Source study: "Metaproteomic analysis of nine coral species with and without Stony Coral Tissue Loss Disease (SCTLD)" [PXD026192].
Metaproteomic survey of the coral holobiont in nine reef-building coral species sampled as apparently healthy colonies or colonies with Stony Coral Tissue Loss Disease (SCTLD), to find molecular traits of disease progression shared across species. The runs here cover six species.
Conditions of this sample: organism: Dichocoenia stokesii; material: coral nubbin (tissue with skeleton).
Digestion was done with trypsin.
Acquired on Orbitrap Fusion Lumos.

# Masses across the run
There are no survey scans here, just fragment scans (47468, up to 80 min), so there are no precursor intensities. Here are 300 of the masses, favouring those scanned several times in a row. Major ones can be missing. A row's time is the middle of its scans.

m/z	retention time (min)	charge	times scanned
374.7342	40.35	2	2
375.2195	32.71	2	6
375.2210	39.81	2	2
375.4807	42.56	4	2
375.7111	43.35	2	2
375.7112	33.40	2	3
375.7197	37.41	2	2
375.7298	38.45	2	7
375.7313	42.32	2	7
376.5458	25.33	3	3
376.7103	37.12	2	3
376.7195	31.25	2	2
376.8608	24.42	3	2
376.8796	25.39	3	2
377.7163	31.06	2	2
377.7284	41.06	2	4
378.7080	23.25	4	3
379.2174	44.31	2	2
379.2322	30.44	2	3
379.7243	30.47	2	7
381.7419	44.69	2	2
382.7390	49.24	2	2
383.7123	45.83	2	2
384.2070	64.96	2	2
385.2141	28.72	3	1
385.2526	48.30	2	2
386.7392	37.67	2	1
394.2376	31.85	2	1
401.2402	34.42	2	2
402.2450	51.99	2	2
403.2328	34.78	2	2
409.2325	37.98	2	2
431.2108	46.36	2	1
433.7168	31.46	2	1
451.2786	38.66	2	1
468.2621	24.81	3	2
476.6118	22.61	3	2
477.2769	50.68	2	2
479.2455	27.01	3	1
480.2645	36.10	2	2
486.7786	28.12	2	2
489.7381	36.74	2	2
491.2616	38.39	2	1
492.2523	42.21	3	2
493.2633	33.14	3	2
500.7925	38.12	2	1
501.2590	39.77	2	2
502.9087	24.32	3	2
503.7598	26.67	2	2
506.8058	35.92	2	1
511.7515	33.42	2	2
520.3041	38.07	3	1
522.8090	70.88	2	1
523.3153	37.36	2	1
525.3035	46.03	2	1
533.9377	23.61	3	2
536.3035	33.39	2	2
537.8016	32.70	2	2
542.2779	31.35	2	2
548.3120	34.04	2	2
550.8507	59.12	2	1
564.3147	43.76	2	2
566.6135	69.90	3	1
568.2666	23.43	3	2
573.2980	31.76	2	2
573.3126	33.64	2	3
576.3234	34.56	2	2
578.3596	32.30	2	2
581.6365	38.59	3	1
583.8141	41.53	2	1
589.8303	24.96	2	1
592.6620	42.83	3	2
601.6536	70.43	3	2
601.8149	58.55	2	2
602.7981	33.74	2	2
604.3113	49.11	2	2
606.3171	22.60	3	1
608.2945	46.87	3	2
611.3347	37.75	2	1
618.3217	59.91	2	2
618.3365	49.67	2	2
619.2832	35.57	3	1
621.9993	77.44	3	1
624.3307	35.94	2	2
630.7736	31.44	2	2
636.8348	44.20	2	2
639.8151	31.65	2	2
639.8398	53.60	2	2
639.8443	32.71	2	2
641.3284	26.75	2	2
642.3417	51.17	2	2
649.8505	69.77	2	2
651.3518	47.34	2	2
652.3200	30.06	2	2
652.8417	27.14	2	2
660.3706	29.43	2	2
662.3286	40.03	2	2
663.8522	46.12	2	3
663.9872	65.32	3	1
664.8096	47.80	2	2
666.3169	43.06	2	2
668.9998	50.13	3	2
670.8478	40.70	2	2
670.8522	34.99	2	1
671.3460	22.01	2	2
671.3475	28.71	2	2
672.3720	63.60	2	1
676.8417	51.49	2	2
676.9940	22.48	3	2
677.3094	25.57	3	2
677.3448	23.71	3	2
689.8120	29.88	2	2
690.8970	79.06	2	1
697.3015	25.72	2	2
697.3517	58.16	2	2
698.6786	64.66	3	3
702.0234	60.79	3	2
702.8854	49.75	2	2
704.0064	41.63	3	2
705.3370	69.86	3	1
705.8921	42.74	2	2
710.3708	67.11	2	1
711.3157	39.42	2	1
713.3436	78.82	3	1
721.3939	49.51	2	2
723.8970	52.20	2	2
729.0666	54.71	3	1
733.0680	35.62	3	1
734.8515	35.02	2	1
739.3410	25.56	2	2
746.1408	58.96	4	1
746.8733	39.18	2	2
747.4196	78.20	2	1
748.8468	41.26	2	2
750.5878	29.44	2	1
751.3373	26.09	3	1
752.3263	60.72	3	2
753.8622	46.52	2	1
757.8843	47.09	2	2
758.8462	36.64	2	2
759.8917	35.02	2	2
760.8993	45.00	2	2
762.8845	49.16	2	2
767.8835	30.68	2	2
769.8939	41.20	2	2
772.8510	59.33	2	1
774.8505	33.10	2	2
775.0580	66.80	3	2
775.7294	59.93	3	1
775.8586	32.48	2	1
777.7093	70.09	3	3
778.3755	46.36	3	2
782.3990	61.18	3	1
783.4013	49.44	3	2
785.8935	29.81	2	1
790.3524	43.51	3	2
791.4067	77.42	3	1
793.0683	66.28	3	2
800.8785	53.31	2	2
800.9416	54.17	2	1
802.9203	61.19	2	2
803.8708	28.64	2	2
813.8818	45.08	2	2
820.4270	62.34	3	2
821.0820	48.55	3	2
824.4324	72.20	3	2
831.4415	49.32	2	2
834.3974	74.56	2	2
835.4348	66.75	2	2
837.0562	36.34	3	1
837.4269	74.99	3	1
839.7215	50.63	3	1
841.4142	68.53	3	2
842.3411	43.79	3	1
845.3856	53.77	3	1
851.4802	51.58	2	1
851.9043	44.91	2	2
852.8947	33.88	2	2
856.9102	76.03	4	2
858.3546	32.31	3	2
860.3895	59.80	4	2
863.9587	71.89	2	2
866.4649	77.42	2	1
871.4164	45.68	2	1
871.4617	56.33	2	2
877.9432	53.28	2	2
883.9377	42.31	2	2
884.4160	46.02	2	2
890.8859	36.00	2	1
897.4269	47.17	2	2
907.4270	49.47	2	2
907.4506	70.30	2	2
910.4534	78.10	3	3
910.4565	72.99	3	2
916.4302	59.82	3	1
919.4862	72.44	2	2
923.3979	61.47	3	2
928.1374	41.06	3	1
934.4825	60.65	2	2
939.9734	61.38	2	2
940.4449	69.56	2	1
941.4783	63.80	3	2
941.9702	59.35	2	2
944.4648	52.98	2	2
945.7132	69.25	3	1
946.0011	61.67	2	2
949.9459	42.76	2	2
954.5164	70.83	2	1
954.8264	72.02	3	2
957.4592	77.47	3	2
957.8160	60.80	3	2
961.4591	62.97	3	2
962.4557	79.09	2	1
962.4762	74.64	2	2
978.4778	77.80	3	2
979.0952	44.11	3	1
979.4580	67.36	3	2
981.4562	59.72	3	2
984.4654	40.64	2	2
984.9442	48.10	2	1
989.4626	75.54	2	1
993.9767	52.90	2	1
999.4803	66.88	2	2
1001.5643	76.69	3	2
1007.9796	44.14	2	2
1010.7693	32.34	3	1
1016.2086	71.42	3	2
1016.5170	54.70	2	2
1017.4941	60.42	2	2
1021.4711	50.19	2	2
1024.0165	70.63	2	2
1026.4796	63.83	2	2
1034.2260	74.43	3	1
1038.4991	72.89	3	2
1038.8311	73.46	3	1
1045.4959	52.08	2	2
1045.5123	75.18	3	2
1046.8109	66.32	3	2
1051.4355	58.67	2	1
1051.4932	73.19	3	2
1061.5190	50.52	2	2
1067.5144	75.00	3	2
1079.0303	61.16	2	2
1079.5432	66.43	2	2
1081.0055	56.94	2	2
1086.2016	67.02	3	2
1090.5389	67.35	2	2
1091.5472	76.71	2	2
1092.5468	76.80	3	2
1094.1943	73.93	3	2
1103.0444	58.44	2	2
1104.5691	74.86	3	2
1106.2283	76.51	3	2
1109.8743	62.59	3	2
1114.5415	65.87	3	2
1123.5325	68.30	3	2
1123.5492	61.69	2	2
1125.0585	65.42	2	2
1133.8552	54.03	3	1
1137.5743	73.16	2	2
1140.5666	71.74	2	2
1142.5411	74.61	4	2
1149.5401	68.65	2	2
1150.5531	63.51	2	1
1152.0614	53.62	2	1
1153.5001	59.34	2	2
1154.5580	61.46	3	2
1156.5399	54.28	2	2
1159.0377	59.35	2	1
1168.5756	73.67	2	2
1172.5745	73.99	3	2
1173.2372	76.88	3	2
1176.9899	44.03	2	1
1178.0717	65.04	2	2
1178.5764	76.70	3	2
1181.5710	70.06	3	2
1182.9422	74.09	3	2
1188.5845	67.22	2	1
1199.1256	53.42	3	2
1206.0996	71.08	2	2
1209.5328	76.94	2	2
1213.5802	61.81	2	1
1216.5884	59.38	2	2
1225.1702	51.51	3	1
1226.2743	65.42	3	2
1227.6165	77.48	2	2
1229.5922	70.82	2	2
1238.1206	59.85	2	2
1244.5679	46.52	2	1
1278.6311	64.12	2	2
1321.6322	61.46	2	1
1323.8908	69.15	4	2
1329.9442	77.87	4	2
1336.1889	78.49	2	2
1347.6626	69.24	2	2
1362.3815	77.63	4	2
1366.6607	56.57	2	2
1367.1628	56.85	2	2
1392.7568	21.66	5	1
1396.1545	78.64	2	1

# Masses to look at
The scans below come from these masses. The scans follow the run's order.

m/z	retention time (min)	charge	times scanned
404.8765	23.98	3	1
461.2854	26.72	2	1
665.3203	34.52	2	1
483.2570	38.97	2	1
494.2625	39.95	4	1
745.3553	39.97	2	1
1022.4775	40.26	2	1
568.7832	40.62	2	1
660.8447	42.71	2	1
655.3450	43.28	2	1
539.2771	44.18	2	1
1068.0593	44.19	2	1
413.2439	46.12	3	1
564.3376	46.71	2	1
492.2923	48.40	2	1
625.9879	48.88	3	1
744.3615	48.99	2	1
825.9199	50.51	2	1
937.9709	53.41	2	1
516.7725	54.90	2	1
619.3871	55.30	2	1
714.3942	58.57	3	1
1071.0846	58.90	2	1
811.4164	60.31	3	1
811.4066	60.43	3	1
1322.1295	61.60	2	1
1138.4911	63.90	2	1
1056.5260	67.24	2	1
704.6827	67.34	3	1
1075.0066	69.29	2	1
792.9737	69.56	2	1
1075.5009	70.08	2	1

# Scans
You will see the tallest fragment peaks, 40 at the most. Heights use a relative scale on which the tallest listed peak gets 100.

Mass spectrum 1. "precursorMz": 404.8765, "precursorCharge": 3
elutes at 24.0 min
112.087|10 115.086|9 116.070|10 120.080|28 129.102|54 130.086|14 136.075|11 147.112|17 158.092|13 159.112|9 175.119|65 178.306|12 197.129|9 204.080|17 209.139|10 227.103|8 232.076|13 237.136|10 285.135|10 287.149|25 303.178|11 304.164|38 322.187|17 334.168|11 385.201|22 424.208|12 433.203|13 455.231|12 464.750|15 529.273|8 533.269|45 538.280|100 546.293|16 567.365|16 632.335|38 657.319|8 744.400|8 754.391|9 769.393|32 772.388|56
Annotated peaks: no ion series assigned
ID: unidentified

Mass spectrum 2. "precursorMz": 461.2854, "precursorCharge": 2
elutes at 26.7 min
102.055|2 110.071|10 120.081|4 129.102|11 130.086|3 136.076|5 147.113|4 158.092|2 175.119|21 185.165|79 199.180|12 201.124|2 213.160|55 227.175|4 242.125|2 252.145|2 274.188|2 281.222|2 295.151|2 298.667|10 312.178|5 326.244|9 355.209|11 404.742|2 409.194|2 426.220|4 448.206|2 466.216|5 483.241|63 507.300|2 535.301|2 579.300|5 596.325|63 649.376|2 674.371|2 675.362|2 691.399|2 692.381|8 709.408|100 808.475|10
Annotated peaks:
  175.119 y(1)
  312.178 y(2)
  426.220 y(3)
  483.241 y(4)
  242.125 y(4)^2
  596.325 y(5)
  298.667 y(5)^2
  709.408 y(6)
  355.209 y(6)^2
  808.475 y(7)
  404.742 y(7)^2
  213.160 b(2)
  326.244 b(3)
  158.092 y(1)-NH3
  295.151 y(2)-NH3
  409.194 y(3)-NH3
  466.216 y(4)-NH3
  579.300 y(5)-NH3
  692.381 y(6)-NH3
  185.165 a(2)
  199.180 internal LL-CO
  227.175 internal LL
  110.071 Imm-H
ID: LVLLGNHR
Probability correct: 99%

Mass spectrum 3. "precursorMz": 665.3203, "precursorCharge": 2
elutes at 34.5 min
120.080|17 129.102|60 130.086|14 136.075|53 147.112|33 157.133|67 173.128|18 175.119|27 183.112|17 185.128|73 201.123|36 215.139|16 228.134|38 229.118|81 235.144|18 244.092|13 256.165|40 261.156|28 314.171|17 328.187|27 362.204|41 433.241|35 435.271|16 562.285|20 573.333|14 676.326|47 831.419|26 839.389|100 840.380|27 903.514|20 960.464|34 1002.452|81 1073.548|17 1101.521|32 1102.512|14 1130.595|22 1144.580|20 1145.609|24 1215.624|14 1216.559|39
Annotated peaks: no ion series assigned
ID: no confident match

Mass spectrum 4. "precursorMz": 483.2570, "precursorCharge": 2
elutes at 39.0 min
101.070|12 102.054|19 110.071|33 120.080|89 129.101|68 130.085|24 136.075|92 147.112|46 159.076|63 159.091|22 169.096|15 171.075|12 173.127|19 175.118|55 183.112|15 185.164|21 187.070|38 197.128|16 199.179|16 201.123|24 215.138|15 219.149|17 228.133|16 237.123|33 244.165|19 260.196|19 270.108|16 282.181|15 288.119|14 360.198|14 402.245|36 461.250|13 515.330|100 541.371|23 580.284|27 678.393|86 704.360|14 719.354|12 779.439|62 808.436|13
Annotated peaks:
  175.118 y(1)
  402.245 y(3)
  515.330 y(4)
  678.393 y(5)
  779.439 y(6)
  187.070 b(2)
  288.119 b(3)
  270.108 b(3)-H2O
  159.076 a(2)
  228.133 internal LN
  136.075 Imm-Y
ID: DATYLNLR
Probability correct: 98%

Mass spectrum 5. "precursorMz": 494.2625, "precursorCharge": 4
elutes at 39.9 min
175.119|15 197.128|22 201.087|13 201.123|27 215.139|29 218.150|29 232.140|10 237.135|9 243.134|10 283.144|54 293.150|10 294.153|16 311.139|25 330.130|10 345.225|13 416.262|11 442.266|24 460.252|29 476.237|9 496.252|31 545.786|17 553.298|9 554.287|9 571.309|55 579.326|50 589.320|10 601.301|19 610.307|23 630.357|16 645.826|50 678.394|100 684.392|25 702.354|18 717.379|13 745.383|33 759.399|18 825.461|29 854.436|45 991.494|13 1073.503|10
Annotated peaks: no ion series assigned
ID: unknown

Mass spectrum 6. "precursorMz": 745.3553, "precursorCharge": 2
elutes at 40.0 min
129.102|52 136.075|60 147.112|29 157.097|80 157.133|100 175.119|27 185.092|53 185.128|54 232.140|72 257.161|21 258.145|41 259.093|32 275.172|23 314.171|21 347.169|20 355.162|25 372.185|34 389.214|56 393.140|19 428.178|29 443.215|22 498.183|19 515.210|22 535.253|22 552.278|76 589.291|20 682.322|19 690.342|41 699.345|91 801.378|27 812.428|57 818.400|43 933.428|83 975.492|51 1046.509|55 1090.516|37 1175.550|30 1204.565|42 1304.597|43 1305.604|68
Annotated peaks:
  147.112 y(1)
  275.172 y(2)
  389.214 y(3)
  552.278 y(4)
  699.345 y(5)
  812.428 y(6)
  975.492 y(7)
  1305.604 y(10)
  185.092 b(2)
  515.210 b(5)
  129.102 y(1)-H2O
  257.161 y(2)-H2O
  258.145 y(2)-NH3
  372.185 y(3)-NH3
  535.253 y(4)-NH3
  682.322 y(5)-NH3
  498.183 b(5)-NH3
  157.097 a(2)
  428.178 internal PSNE
  136.075 Imm-Y
ID: SPSNEYLFYNQK
Probability correct: 99%

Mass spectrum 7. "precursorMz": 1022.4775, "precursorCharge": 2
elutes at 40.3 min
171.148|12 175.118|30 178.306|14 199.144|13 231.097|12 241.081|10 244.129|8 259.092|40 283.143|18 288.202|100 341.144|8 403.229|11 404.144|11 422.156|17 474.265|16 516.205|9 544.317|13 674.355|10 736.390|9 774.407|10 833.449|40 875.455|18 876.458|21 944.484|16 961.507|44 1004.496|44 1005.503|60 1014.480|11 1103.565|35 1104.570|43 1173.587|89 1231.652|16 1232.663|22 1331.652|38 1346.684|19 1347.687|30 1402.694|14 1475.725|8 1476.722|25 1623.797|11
Annotated peaks:
  175.118 y(1)
  288.202 y(2)
  544.317 y(4)
  774.407 y(6)
  875.455 y(7)
  1004.496 y(8)
  1103.565 y(9)
  1231.652 y(10)
  1346.684 y(11)
  1475.725 y(12)
  259.092 b(2)
  422.156 b(3)
  241.081 b(2)-H2O
  404.144 b(3)-H2O
  231.097 a(2)
  876.458 y(7) M+1
  1104.570 y(9) M+1
  1232.663 y(10) M+1
  1347.687 y(11) M+1
ID: EEYFEDKVETTEQQIR
Probability correct: 99%

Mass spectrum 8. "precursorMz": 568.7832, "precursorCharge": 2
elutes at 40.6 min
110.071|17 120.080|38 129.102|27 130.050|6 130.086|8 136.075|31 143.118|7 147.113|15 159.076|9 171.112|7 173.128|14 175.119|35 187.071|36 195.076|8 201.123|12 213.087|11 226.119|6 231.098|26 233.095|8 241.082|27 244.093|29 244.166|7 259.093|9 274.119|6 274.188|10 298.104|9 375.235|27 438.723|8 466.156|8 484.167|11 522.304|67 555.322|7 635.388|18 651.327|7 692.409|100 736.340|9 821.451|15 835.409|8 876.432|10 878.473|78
Annotated peaks:
  175.119 y(1)
  274.188 y(2)
  375.235 y(3)
  522.304 y(4)
  635.388 y(5)
  692.409 y(6)
  821.451 y(7)
  878.473 y(8)
  259.093 b(2)
  241.082 b(2)-H2O
  298.104 b(3)-H2O
  484.167 b(5)-H2O
  231.098 a(2)
  143.118 internal GL-CO
  159.076 internal EG-CO
  171.112 internal GL
  173.128 internal TV-CO
  187.071 internal EG
  201.123 internal TV
  244.093 internal GEG
  120.080 Imm-F
ID: EEGEGLFTVR
Probability correct: 99%

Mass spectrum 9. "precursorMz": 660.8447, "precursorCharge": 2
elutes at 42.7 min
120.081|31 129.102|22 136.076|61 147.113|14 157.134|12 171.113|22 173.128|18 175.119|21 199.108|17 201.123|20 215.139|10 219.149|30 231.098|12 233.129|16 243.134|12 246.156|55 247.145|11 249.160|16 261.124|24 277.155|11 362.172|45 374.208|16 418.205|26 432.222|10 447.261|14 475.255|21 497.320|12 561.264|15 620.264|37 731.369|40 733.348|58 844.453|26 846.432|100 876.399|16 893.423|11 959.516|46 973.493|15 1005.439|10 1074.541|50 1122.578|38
Annotated peaks:
  175.119 y(1)
  432.222 y(4)
  561.264 y(5)
  731.369 y(7)
  844.453 y(8)
  973.493 y(9)
  1074.541 y(10)
  247.145 b(2)
  219.149 a(2)
  120.081 Imm-F
ID: FVTELAVEAEGR
Probability correct: 99%

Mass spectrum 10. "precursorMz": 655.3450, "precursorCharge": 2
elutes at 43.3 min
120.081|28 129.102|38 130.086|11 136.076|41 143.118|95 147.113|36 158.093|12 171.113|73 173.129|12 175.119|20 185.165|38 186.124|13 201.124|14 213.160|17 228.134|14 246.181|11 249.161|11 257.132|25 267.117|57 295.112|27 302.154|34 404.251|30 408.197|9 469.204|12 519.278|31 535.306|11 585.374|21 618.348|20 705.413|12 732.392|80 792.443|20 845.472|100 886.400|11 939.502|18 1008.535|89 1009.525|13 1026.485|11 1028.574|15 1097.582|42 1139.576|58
Annotated peaks:
  147.113 y(1)
  246.181 y(2)
  404.251 y(4)
  519.278 y(5)
  618.348 y(6)
  732.392 y(7)
  845.472 y(8)
  1008.535 y(9)
  1139.576 y(10)
  171.113 b(2)
  302.154 b(3)
  129.102 y(1)-H2O
  130.086 y(1)-NH3
  143.118 a(2)
  228.134 internal LN
  267.117 internal MY-CO
  295.112 internal MY
  408.197 internal MYL
  136.076 Imm-Y
ID: AVMYLNVDSAVK
Probability correct: 99%

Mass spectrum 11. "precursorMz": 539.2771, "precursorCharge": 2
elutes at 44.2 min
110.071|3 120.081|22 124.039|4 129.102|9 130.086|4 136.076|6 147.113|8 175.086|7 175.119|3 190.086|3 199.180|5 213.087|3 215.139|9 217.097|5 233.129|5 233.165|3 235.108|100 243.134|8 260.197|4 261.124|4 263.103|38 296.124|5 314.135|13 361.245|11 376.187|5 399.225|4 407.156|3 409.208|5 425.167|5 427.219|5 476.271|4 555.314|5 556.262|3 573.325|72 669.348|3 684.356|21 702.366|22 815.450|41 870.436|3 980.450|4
Annotated peaks:
  147.113 y(1)
  260.197 y(2)
  361.245 y(3)
  476.271 y(4)
  573.325 y(5)
  702.366 y(6)
  815.450 y(7)
  263.103 b(2)
  376.187 b(3)
  129.102 y(1)-H2O
  130.086 y(1)-NH3
  555.314 y(5)-H2O
  684.356 y(6)-H2O
  399.225 y(7)-H2O^2
  235.108 a(2)
  213.087 internal PD
  215.139 internal TI
  243.134 internal LE
  296.124 internal PDT-H2O
  314.135 internal PDT
  427.219 internal PDTI
  120.081 Imm-F
ID: DFLEPDTIK
Probability correct: 85%
Runners-up: DFLEPDTLK (15%)

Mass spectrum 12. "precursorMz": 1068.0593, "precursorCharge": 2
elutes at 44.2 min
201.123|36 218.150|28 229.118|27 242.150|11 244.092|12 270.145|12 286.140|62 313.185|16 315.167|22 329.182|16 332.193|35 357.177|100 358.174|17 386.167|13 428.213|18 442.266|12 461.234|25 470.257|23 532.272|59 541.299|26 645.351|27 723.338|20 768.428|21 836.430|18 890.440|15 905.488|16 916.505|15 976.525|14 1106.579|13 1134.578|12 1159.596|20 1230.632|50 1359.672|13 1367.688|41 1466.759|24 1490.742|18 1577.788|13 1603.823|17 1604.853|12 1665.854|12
Annotated peaks:
  218.150 y(2)
  332.193 y(3)
  461.234 y(4)
  532.272 y(5)
  645.351 y(6)
  916.505 y(9)
  1159.596 y(11)
  1230.632 y(12)
  1367.688 y(13)
  1466.759 y(14)
  1665.854 y(16)
  229.118 b(2)
  286.140 b(3)
  357.177 b(4)
  470.257 b(5)
  541.299 b(6)
  768.428 b(8)
  905.488 b(9)
  976.525 b(10)
  1490.742 b(15)
  315.167 y(3)-NH3
  1577.788 y(15)-NH3
  1359.672 b(14)-H2O
  201.123 a(2)
  329.182 a(4)
  442.266 a(5)
  242.150 internal IGA
  244.092 internal EN
  313.185 internal IAQ
  386.167 internal AENA
  428.213 internal IAEN
ID: DIGAIAQVHAENGTLIAENAK
Probability correct: 99%

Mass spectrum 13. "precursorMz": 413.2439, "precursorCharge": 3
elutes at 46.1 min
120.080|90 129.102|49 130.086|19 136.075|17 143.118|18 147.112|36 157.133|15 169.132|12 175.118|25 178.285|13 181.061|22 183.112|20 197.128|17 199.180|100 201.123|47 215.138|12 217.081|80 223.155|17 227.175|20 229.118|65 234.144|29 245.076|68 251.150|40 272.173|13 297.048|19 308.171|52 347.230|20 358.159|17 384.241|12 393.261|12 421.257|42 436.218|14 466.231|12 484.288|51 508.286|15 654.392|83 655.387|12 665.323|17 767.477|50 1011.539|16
Annotated peaks: no ion series assigned
ID: unknown

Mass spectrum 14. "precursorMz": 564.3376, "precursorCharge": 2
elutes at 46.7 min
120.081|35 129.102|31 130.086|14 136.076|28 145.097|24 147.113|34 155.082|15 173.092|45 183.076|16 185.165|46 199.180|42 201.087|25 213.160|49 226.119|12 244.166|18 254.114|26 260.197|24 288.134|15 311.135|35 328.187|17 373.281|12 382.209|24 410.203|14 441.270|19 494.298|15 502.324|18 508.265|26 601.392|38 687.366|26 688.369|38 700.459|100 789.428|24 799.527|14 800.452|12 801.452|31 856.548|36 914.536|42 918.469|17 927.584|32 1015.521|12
Annotated peaks:
  147.113 y(1)
  260.197 y(2)
  373.281 y(3)
  502.324 y(4)
  601.392 y(5)
  700.459 y(6)
  799.527 y(7)
  856.548 y(8)
  927.584 y(9)
  201.087 b(2)
  129.102 y(1)-H2O
  130.086 y(1)-NH3
  183.076 b(2)-H2O
  254.114 b(3)-H2O
  311.135 b(4)-H2O
  410.203 b(5)-H2O
  173.092 a(2)
  328.187 internal VVE
  441.270 internal VVEL
ID: EAAGVVVELIK
Probability correct: 99%

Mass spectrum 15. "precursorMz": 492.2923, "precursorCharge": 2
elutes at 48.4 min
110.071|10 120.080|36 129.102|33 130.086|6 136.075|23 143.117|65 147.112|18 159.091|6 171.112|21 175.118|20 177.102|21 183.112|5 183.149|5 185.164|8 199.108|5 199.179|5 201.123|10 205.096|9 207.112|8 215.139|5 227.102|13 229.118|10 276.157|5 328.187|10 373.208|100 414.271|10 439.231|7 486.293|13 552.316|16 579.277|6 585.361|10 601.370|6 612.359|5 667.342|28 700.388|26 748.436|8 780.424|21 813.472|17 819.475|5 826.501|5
Annotated peaks:
  147.112 y(1)
  276.157 y(2)
  373.208 y(3)
  486.293 y(4)
  585.361 y(5)
  700.388 y(6)
  813.472 y(7)
  171.112 b(2)
  129.102 y(1)-H2O
  130.086 y(1)-NH3
  143.117 a(2)
  199.108 internal PE-CO
  201.123 internal LD-CO
  227.102 internal PE
  229.118 internal LD
  328.187 internal LDV
ID: GLLDVIPEK
Probability correct: 99%

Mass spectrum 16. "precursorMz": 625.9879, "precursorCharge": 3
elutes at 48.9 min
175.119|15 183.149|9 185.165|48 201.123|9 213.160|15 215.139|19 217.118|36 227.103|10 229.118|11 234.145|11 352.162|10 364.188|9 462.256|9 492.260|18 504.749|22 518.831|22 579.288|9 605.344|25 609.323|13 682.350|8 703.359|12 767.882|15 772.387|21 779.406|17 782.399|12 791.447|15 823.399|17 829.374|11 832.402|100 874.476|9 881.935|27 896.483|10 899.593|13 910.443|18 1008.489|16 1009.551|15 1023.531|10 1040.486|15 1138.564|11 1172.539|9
Annotated peaks:
  175.119 y(1)
  492.260 y(4)
  605.344 y(5)
  791.447 y(7)
  703.359 y(12)^2
  767.882 y(13)^2
  832.402 y(14)^2
  881.935 y(15)^2
  213.160 b(2)
  1172.539 b(10)
  823.399 y(14)-H2O^2
  185.165 a(2)
  201.123 internal LS
  229.118 internal VE
ID: LVEEN(+0.98)RVDESVLSMVR
Probability correct: 90%

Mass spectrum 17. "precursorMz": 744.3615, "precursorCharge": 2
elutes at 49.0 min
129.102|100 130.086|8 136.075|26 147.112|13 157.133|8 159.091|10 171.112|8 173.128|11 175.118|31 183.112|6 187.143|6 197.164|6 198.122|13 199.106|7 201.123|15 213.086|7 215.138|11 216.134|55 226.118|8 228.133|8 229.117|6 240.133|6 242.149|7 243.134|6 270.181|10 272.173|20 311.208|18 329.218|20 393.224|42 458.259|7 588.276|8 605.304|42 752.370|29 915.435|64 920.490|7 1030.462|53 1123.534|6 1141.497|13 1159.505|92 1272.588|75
Annotated peaks:
  175.118 y(1)
  393.224 y(3)
  605.304 y(5)
  752.370 y(6)
  915.435 y(7)
  1030.462 y(8)
  1159.505 y(9)
  1272.588 y(10)
  216.134 b(2)
  329.218 b(3)
  458.259 b(4)
  588.276 y(5)-NH3
  1141.497 y(9)-H2O
  198.122 b(2)-H2O
  199.106 b(2)-NH3
  311.208 b(3)-H2O
  213.086 internal PD
  215.138 internal IE-CO
  243.134 internal IE
  136.075 Imm-Y
ID: SKIEDYFPDFAR
Probability correct: 99%

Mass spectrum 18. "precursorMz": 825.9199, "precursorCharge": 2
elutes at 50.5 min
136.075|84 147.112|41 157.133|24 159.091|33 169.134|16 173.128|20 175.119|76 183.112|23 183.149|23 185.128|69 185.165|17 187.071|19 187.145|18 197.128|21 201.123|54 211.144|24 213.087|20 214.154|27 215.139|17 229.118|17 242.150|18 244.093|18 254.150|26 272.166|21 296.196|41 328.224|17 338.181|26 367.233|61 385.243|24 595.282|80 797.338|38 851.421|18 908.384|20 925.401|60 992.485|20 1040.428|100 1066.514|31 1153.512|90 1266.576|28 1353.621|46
Annotated peaks:
  175.119 y(1)
  338.181 y(2)
  595.282 y(5)
  797.338 y(7)
  925.401 y(8)
  1040.428 y(9)
  1153.512 y(10)
  1266.576 y(11)
  1353.621 y(12)
  185.128 b(2)
  385.243 b(4)
  908.384 y(8)-NH3
  367.233 b(4)-H2O
  157.133 a(2)
  173.128 internal LS-CO
  183.112 internal LS-H2O
  201.123 internal LS
  229.118 internal LD
  244.093 internal DQ
  136.075 Imm-Y
ID: IALSILDQSDGAEYR
Probability correct: 50%
Runners-up: IALSLLDQSDGAEYR (50%)

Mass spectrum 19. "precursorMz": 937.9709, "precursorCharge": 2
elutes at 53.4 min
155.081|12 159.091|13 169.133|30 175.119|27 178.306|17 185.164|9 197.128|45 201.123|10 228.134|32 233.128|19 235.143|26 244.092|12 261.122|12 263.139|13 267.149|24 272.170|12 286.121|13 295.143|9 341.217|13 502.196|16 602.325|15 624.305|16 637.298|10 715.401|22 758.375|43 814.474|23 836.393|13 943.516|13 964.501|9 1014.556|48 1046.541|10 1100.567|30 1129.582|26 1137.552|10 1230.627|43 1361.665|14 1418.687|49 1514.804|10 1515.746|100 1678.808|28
Annotated peaks:
  175.119 y(1)
  602.325 y(5)
  715.401 y(6)
  814.474 y(7)
  943.516 y(8)
  1014.556 y(9)
  1129.582 y(10)
  1230.627 y(11)
  1361.665 y(12)
  1418.687 y(13)
  1515.746 y(14)
  758.375 y(14)^2
  1678.808 y(15)
  197.128 b(2)
  169.133 a(2)
  155.081 internal PG
  228.134 internal QV
  233.128 internal PY-CO
  261.122 internal PY
  286.121 internal PGM
  502.196 internal PGMTN(+0.98)
ID: VPYPGMTN(+0.98)AEVLAQVER
Probability correct: 99%

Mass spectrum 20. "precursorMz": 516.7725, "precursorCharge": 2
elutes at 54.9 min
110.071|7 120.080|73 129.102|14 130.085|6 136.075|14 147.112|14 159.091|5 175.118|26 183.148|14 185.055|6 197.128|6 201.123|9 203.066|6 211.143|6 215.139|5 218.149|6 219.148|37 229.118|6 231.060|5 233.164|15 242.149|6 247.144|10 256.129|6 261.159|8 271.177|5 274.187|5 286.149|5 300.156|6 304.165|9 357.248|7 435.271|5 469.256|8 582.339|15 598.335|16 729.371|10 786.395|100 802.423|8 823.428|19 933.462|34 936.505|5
Annotated peaks:
  175.118 y(1)
  435.271 y(3)
  598.335 y(4)
  729.371 y(5)
  786.395 y(6)
  933.462 y(7)
  247.144 b(2)
  304.165 b(3)
  219.148 a(2)
  233.164 internal LF-CO
  261.159 internal LF
  120.080 Imm-F
  136.075 Imm-Y
ID: VFGMYLFR
Probability correct: 99%

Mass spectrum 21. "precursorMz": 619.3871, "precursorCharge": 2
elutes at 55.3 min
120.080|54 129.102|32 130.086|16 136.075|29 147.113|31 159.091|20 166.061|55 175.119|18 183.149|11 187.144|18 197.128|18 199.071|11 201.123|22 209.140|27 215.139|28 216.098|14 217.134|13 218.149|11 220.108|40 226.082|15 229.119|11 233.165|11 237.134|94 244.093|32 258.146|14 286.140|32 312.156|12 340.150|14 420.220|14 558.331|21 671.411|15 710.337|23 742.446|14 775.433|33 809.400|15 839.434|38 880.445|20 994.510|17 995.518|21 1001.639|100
Annotated peaks:
  147.113 y(1)
  1001.639 y(9)
  237.134 b(2)
  129.102 y(1)-H2O
  130.086 y(1)-NH3
  209.140 a(2)
  558.331 internal PFSIL
  671.411 internal PFSILL
  120.080 Imm-F
ID: VHPFSILLALK
Probability correct: 60%

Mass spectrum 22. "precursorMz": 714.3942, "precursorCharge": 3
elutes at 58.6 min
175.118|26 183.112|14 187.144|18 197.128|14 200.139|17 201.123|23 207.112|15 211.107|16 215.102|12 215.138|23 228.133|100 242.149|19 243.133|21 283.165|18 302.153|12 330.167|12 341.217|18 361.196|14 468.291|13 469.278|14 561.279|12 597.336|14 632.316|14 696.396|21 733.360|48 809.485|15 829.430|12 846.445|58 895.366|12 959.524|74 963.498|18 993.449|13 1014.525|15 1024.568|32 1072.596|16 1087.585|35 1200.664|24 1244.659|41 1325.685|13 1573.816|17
Annotated peaks:
  468.291 y(4)
  597.336 y(5)
  696.396 y(6)
  809.485 y(7)
  469.278 y(8)^2
  1024.568 y(9)
  1244.659 y(11)
  1573.816 y(14)
  1014.525 y(18)^2
  228.133 b(2)
  201.123 y(2)-NH3
  211.107 b(2)-NH3
  200.139 a(2)
  330.167 internal ITD
  341.217 internal VQI
ID: LNVQITDLGYSQIVEHLAK
Probability correct: 99%

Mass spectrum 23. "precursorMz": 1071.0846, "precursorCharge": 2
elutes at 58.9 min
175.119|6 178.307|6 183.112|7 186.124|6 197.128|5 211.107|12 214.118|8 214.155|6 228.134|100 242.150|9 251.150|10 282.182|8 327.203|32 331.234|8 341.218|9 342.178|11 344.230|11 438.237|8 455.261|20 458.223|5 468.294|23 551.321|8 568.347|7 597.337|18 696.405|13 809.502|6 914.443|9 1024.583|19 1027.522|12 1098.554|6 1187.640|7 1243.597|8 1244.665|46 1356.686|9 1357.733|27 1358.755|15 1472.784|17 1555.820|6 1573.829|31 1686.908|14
Same neutral mass as scan 22, at another charge and at about the same time. The peaks in common include scan 22's b(2), y(4), y(5), y(6), y(7), y(9), y(11) and y(14).
Annotated peaks:
  331.234 y(3)
  468.294 y(4)
  597.337 y(5)
  696.405 y(6)
  809.502 y(7)
  1024.583 y(9)
  1187.640 y(10)
  1244.665 y(11)
  1357.733 y(12)
  1472.784 y(13)
  1573.829 y(14)
  1686.908 y(15)
  228.134 b(2)
  327.203 b(3)
  455.261 b(4)
  568.347 b(5)
  1555.820 y(14)-H2O
  211.107 b(2)-NH3
  438.237 b(4)-NH3
  551.321 b(5)-NH3
  186.124 internal NV-CO
  214.118 internal NV
  214.155 internal QI-CO
  242.150 internal QI
  251.150 internal HL
  341.218 internal VQI
  342.178 internal NVQ
  458.223 internal QITD
ID: LNVQITDLGYSQIVEHLAK
Probability correct: 99%

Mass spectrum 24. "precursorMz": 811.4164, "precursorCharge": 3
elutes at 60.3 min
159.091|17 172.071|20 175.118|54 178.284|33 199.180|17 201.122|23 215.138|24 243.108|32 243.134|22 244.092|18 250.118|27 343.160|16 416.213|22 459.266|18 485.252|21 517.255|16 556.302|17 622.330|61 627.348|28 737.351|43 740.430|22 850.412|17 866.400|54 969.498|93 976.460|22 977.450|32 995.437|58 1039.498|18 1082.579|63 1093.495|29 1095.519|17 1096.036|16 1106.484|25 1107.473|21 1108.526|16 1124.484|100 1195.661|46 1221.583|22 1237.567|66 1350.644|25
Annotated peaks:
  175.118 y(1)
  459.266 y(4)
  622.330 y(5)
  737.351 y(6)
  866.400 y(7)
  995.437 y(8)
  1124.484 y(9)
  1237.567 y(10)
  1350.644 y(11)
  556.302 b(5)
  627.348 b(6)
  740.430 b(7)
  969.498 b(9)
  485.252 b(9)^2
  1082.579 b(10)
  1195.661 b(11)
  1106.484 y(9)-H2O
  1108.526 y(19)-NH3^2
  172.071 internal NG
  215.138 internal IE-CO
  243.134 internal IE
  244.092 internal NE
  343.160 internal LND
ID: KAINEALNDLLIEEEDYNGLR
Probability correct: 99%

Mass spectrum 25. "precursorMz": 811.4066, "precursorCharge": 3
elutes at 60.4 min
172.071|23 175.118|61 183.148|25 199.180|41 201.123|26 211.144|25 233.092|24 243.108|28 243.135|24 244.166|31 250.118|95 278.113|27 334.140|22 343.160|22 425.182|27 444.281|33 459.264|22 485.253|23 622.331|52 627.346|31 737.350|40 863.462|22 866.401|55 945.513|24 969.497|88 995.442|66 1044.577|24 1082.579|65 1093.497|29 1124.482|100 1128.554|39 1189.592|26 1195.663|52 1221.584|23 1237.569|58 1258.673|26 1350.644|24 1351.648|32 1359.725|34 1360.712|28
The same precursor as scan 24 and at about the same time. The peaks in common include scan 24's y(4), y(5), y(6), y(7), y(8), y(9), y(10) and y(11).
Annotated peaks:
  175.118 y(1)
  459.264 y(4)
  622.331 y(5)
  737.350 y(6)
  866.401 y(7)
  995.442 y(8)
  1124.482 y(9)
  1237.569 y(10)
  1350.644 y(11)
  627.346 b(6)
  969.497 b(9)
  485.253 b(9)^2
  1082.579 b(10)
  1195.663 b(11)
  172.071 internal NG
  243.135 internal IE
  250.118 internal YN-CO
  278.113 internal YN
  343.160 internal LND
  1351.648 y(11) M+1
ID: KAINEALNDLLIEEEDYNGLR
Probability correct: 90%

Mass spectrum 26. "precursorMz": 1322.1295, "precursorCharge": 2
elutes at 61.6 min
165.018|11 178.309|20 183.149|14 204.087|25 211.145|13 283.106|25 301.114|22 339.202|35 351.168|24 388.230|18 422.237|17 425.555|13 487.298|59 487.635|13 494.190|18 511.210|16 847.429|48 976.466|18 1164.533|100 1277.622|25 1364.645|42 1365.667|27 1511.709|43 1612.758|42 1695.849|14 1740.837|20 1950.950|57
Annotated peaks: no ion series assigned
ID: unknown

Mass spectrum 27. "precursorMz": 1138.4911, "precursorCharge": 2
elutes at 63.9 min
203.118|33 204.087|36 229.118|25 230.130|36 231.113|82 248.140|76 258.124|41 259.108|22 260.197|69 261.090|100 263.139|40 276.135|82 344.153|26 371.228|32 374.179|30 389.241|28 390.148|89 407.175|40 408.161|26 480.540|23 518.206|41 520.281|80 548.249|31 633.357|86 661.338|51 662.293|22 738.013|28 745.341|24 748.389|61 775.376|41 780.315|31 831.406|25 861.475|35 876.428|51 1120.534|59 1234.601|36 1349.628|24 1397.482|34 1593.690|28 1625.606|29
Annotated peaks:
  260.197 y(2)
  389.241 y(3)
  520.281 y(4)
  748.389 y(6)
  861.475 y(7)
  1234.601 y(11)
  1349.628 y(12)
  1593.690 y(14)
  276.135 b(2)
  407.175 b(3)
  371.228 y(3)-H2O
  258.124 b(2)-H2O
  259.108 b(2)-NH3
  390.148 b(3)-NH3
  518.206 b(4)-H2O
  1625.606 b(14)-H2O
  248.140 a(2)
  229.118 internal DI
  261.090 internal ME
  408.161 internal FME
ID: QFMEFDEDNSGDIDIMELK
Probability correct: 99%

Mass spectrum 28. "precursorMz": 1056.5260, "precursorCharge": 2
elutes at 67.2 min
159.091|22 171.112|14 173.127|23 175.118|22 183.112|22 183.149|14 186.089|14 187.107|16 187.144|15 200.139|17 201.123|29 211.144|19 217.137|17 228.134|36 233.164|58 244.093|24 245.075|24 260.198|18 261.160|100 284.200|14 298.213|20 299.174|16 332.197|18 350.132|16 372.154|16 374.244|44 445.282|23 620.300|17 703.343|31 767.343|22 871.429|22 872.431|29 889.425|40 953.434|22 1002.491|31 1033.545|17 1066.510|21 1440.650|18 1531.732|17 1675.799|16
Annotated peaks:
  260.198 y(2)
  767.343 y(6)
  953.434 y(7)
  1066.510 y(8)
  1440.650 y(11)
  261.160 b(2)
  374.244 b(3)
  445.282 b(4)
  703.343 y(6)-CH4SO
  889.425 y(7)-CH4SO
  233.164 a(2)
  298.213 internal LLA
  299.174 internal AVQ
  372.154 internal QDQ
  159.091 Imm-W
ID: FLLAVQDQMLWM(+15.99)NDMLK
Probability correct: 90%
Runners-up: FLLAVQDQMLWMNDM(+15.99)LK (5%)

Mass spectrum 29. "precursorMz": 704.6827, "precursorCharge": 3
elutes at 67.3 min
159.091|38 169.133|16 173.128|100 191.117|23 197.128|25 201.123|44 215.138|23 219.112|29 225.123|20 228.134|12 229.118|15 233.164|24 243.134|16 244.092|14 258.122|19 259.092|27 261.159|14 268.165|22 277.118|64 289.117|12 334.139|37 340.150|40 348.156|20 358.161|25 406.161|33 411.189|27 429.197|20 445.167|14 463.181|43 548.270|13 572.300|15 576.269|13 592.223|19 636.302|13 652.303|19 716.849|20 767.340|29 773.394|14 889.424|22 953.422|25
The same neutral mass as scan 28, in a different charge state and at about the same time. A modification may sit on another residue here, which would move the fragments between the two sites. Shared peaks include scan 28's b(2), y(6) and y(7).
Annotated peaks:
  636.302 y(5)
  767.340 y(6)
  953.422 y(7)
  261.159 b(2)
  572.300 y(5)-CH4SO
  889.424 y(7)-CH4SO
  233.164 a(2)
  159.091 Imm-W
ID: FLLAVQDQMLWMNDM(+15.99)LK
Probability correct: 90%

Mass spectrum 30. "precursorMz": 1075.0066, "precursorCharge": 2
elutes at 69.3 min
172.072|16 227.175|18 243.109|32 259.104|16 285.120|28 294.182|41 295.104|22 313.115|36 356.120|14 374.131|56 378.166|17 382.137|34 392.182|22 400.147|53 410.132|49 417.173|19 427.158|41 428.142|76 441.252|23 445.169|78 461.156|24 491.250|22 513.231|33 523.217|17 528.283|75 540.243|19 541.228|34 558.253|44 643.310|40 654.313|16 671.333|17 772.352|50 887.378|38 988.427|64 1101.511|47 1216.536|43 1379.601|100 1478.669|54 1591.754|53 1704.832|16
Annotated peaks:
  294.182 y(2)
  441.252 y(3)
  528.283 y(4)
  643.310 y(5)
  772.352 y(6)
  887.378 y(7)
  988.427 y(8)
  1101.511 y(9)
  1216.536 y(10)
  1379.601 y(11)
  1478.669 y(12)
  1591.754 y(13)
  1704.832 y(14)
  374.131 b(4)
  445.169 b(5)
  558.253 b(6)
  671.333 b(7)
  356.120 b(4)-H2O
  427.158 b(5)-H2O
  428.142 b(5)-NH3
  540.243 b(6)-H2O
  541.228 b(6)-NH3
  654.313 b(7)-NH3
  417.173 a(5)
  172.072 internal NG
  227.175 internal IL
  243.109 internal NGA
  259.104 internal SNG
  378.166 internal VYD
  392.182 internal YDI
  491.250 internal LVYD
ID: DSNGAILVYDITDEDSFFK
Probability correct: 99%

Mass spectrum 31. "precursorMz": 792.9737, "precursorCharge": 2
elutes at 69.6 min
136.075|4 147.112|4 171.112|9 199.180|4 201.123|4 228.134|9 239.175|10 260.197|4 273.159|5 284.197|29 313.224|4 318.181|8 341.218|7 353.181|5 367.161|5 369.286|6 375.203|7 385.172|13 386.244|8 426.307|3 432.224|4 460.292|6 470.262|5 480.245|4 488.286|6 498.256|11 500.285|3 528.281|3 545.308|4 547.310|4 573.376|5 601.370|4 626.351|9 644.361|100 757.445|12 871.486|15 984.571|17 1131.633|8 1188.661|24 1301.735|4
Annotated peaks: no ion series assigned
ID: no confident match

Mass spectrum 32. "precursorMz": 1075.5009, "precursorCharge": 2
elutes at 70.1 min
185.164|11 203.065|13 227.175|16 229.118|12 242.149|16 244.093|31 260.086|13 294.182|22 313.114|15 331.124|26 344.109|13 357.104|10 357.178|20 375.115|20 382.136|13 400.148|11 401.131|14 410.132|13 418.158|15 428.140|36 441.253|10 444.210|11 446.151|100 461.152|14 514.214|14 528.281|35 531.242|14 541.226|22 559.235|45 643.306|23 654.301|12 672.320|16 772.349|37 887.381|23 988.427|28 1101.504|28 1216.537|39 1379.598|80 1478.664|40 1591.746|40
Against scan 30, the neutral mass is about 0.99 Da heavier. Recurring here: that scan's y(6), y(7), y(8), y(9), y(10), y(11), y(12) and y(13). Moved by the same mass: scan 30's b(4) to 375.115, b(5) to 446.151, b(6) to 559.235, b(7) to 672.320.
Annotated peaks:
  294.182 y(2)
  441.253 y(3)
  528.281 y(4)
  643.306 y(5)
  772.349 y(6)
  887.381 y(7)
  988.427 y(8)
  1101.504 y(9)
  1216.537 y(10)
  1379.598 y(11)
  1478.664 y(12)
  1591.746 y(13)
  203.065 b(2)
  375.115 b(4)
  446.151 b(5)
  559.235 b(6)
  672.320 b(7)
  357.104 b(4)-H2O
  428.140 b(5)-H2O
  541.226 b(6)-H2O
  654.301 b(7)-H2O
  418.158 a(5)
  531.242 a(6)
  227.175 internal IL
  229.118 internal DI
  242.149 internal GAI
  244.093 internal N(+0.98)GA
  260.086 internal SN(+0.98)G
  331.124 internal SN(+0.98)GA
  357.178 internal N(+0.98)GAI
  461.152 internal TDED
ID: DSN(+0.98)GAILVYDITDEDSFFK
Probability correct: 98%

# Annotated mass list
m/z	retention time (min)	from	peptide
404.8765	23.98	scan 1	not assigned
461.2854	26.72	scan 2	LVLLGNHR
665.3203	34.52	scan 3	not assigned
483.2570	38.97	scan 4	DATYLNLR
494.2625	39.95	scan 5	not assigned
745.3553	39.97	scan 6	SPSNEYLFYNQK
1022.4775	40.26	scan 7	EEYFEDKVETTEQQIR
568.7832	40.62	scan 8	EEGEGLFTVR
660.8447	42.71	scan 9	FVTELAVEAEGR
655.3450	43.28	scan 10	AVMYLNVDSAVK
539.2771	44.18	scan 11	DFLEPDTIK
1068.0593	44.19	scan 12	DIGAIAQVHAENGTLIAENAK
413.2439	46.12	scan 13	not assigned
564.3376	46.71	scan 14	EAAGVVVELIK
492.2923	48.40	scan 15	GLLDVIPEK
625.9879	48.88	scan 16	LVEEN(+0.98)RVDESVLSMVR
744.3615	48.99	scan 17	SKIEDYFPDFAR
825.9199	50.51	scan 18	IALSILDQSDGAEYR (I or L uncertain)
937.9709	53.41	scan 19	VPYPGMTN(+0.98)AEVLAQVER
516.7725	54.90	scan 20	VFGMYLFR
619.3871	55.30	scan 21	VHPFSILLALK (uncertain)
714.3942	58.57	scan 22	LNVQITDLGYSQIVEHLAK
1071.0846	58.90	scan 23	LNVQITDLGYSQIVEHLAK
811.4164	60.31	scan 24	KAINEALNDLLIEEEDYNGLR
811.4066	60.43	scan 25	KAINEALNDLLIEEEDYNGLR
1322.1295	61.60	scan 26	not assigned
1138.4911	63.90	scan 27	QFMEFDEDNSGDIDIMELK
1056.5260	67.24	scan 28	FLLAVQDQMLWM(+15.99)NDMLK (site uncertain)
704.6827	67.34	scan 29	FLLAVQDQMLWMNDM(+15.99)LK
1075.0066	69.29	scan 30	DSNGAILVYDITDEDSFFK
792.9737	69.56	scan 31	not assigned
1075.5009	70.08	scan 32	DSN(+0.98)GAILVYDITDEDSFFK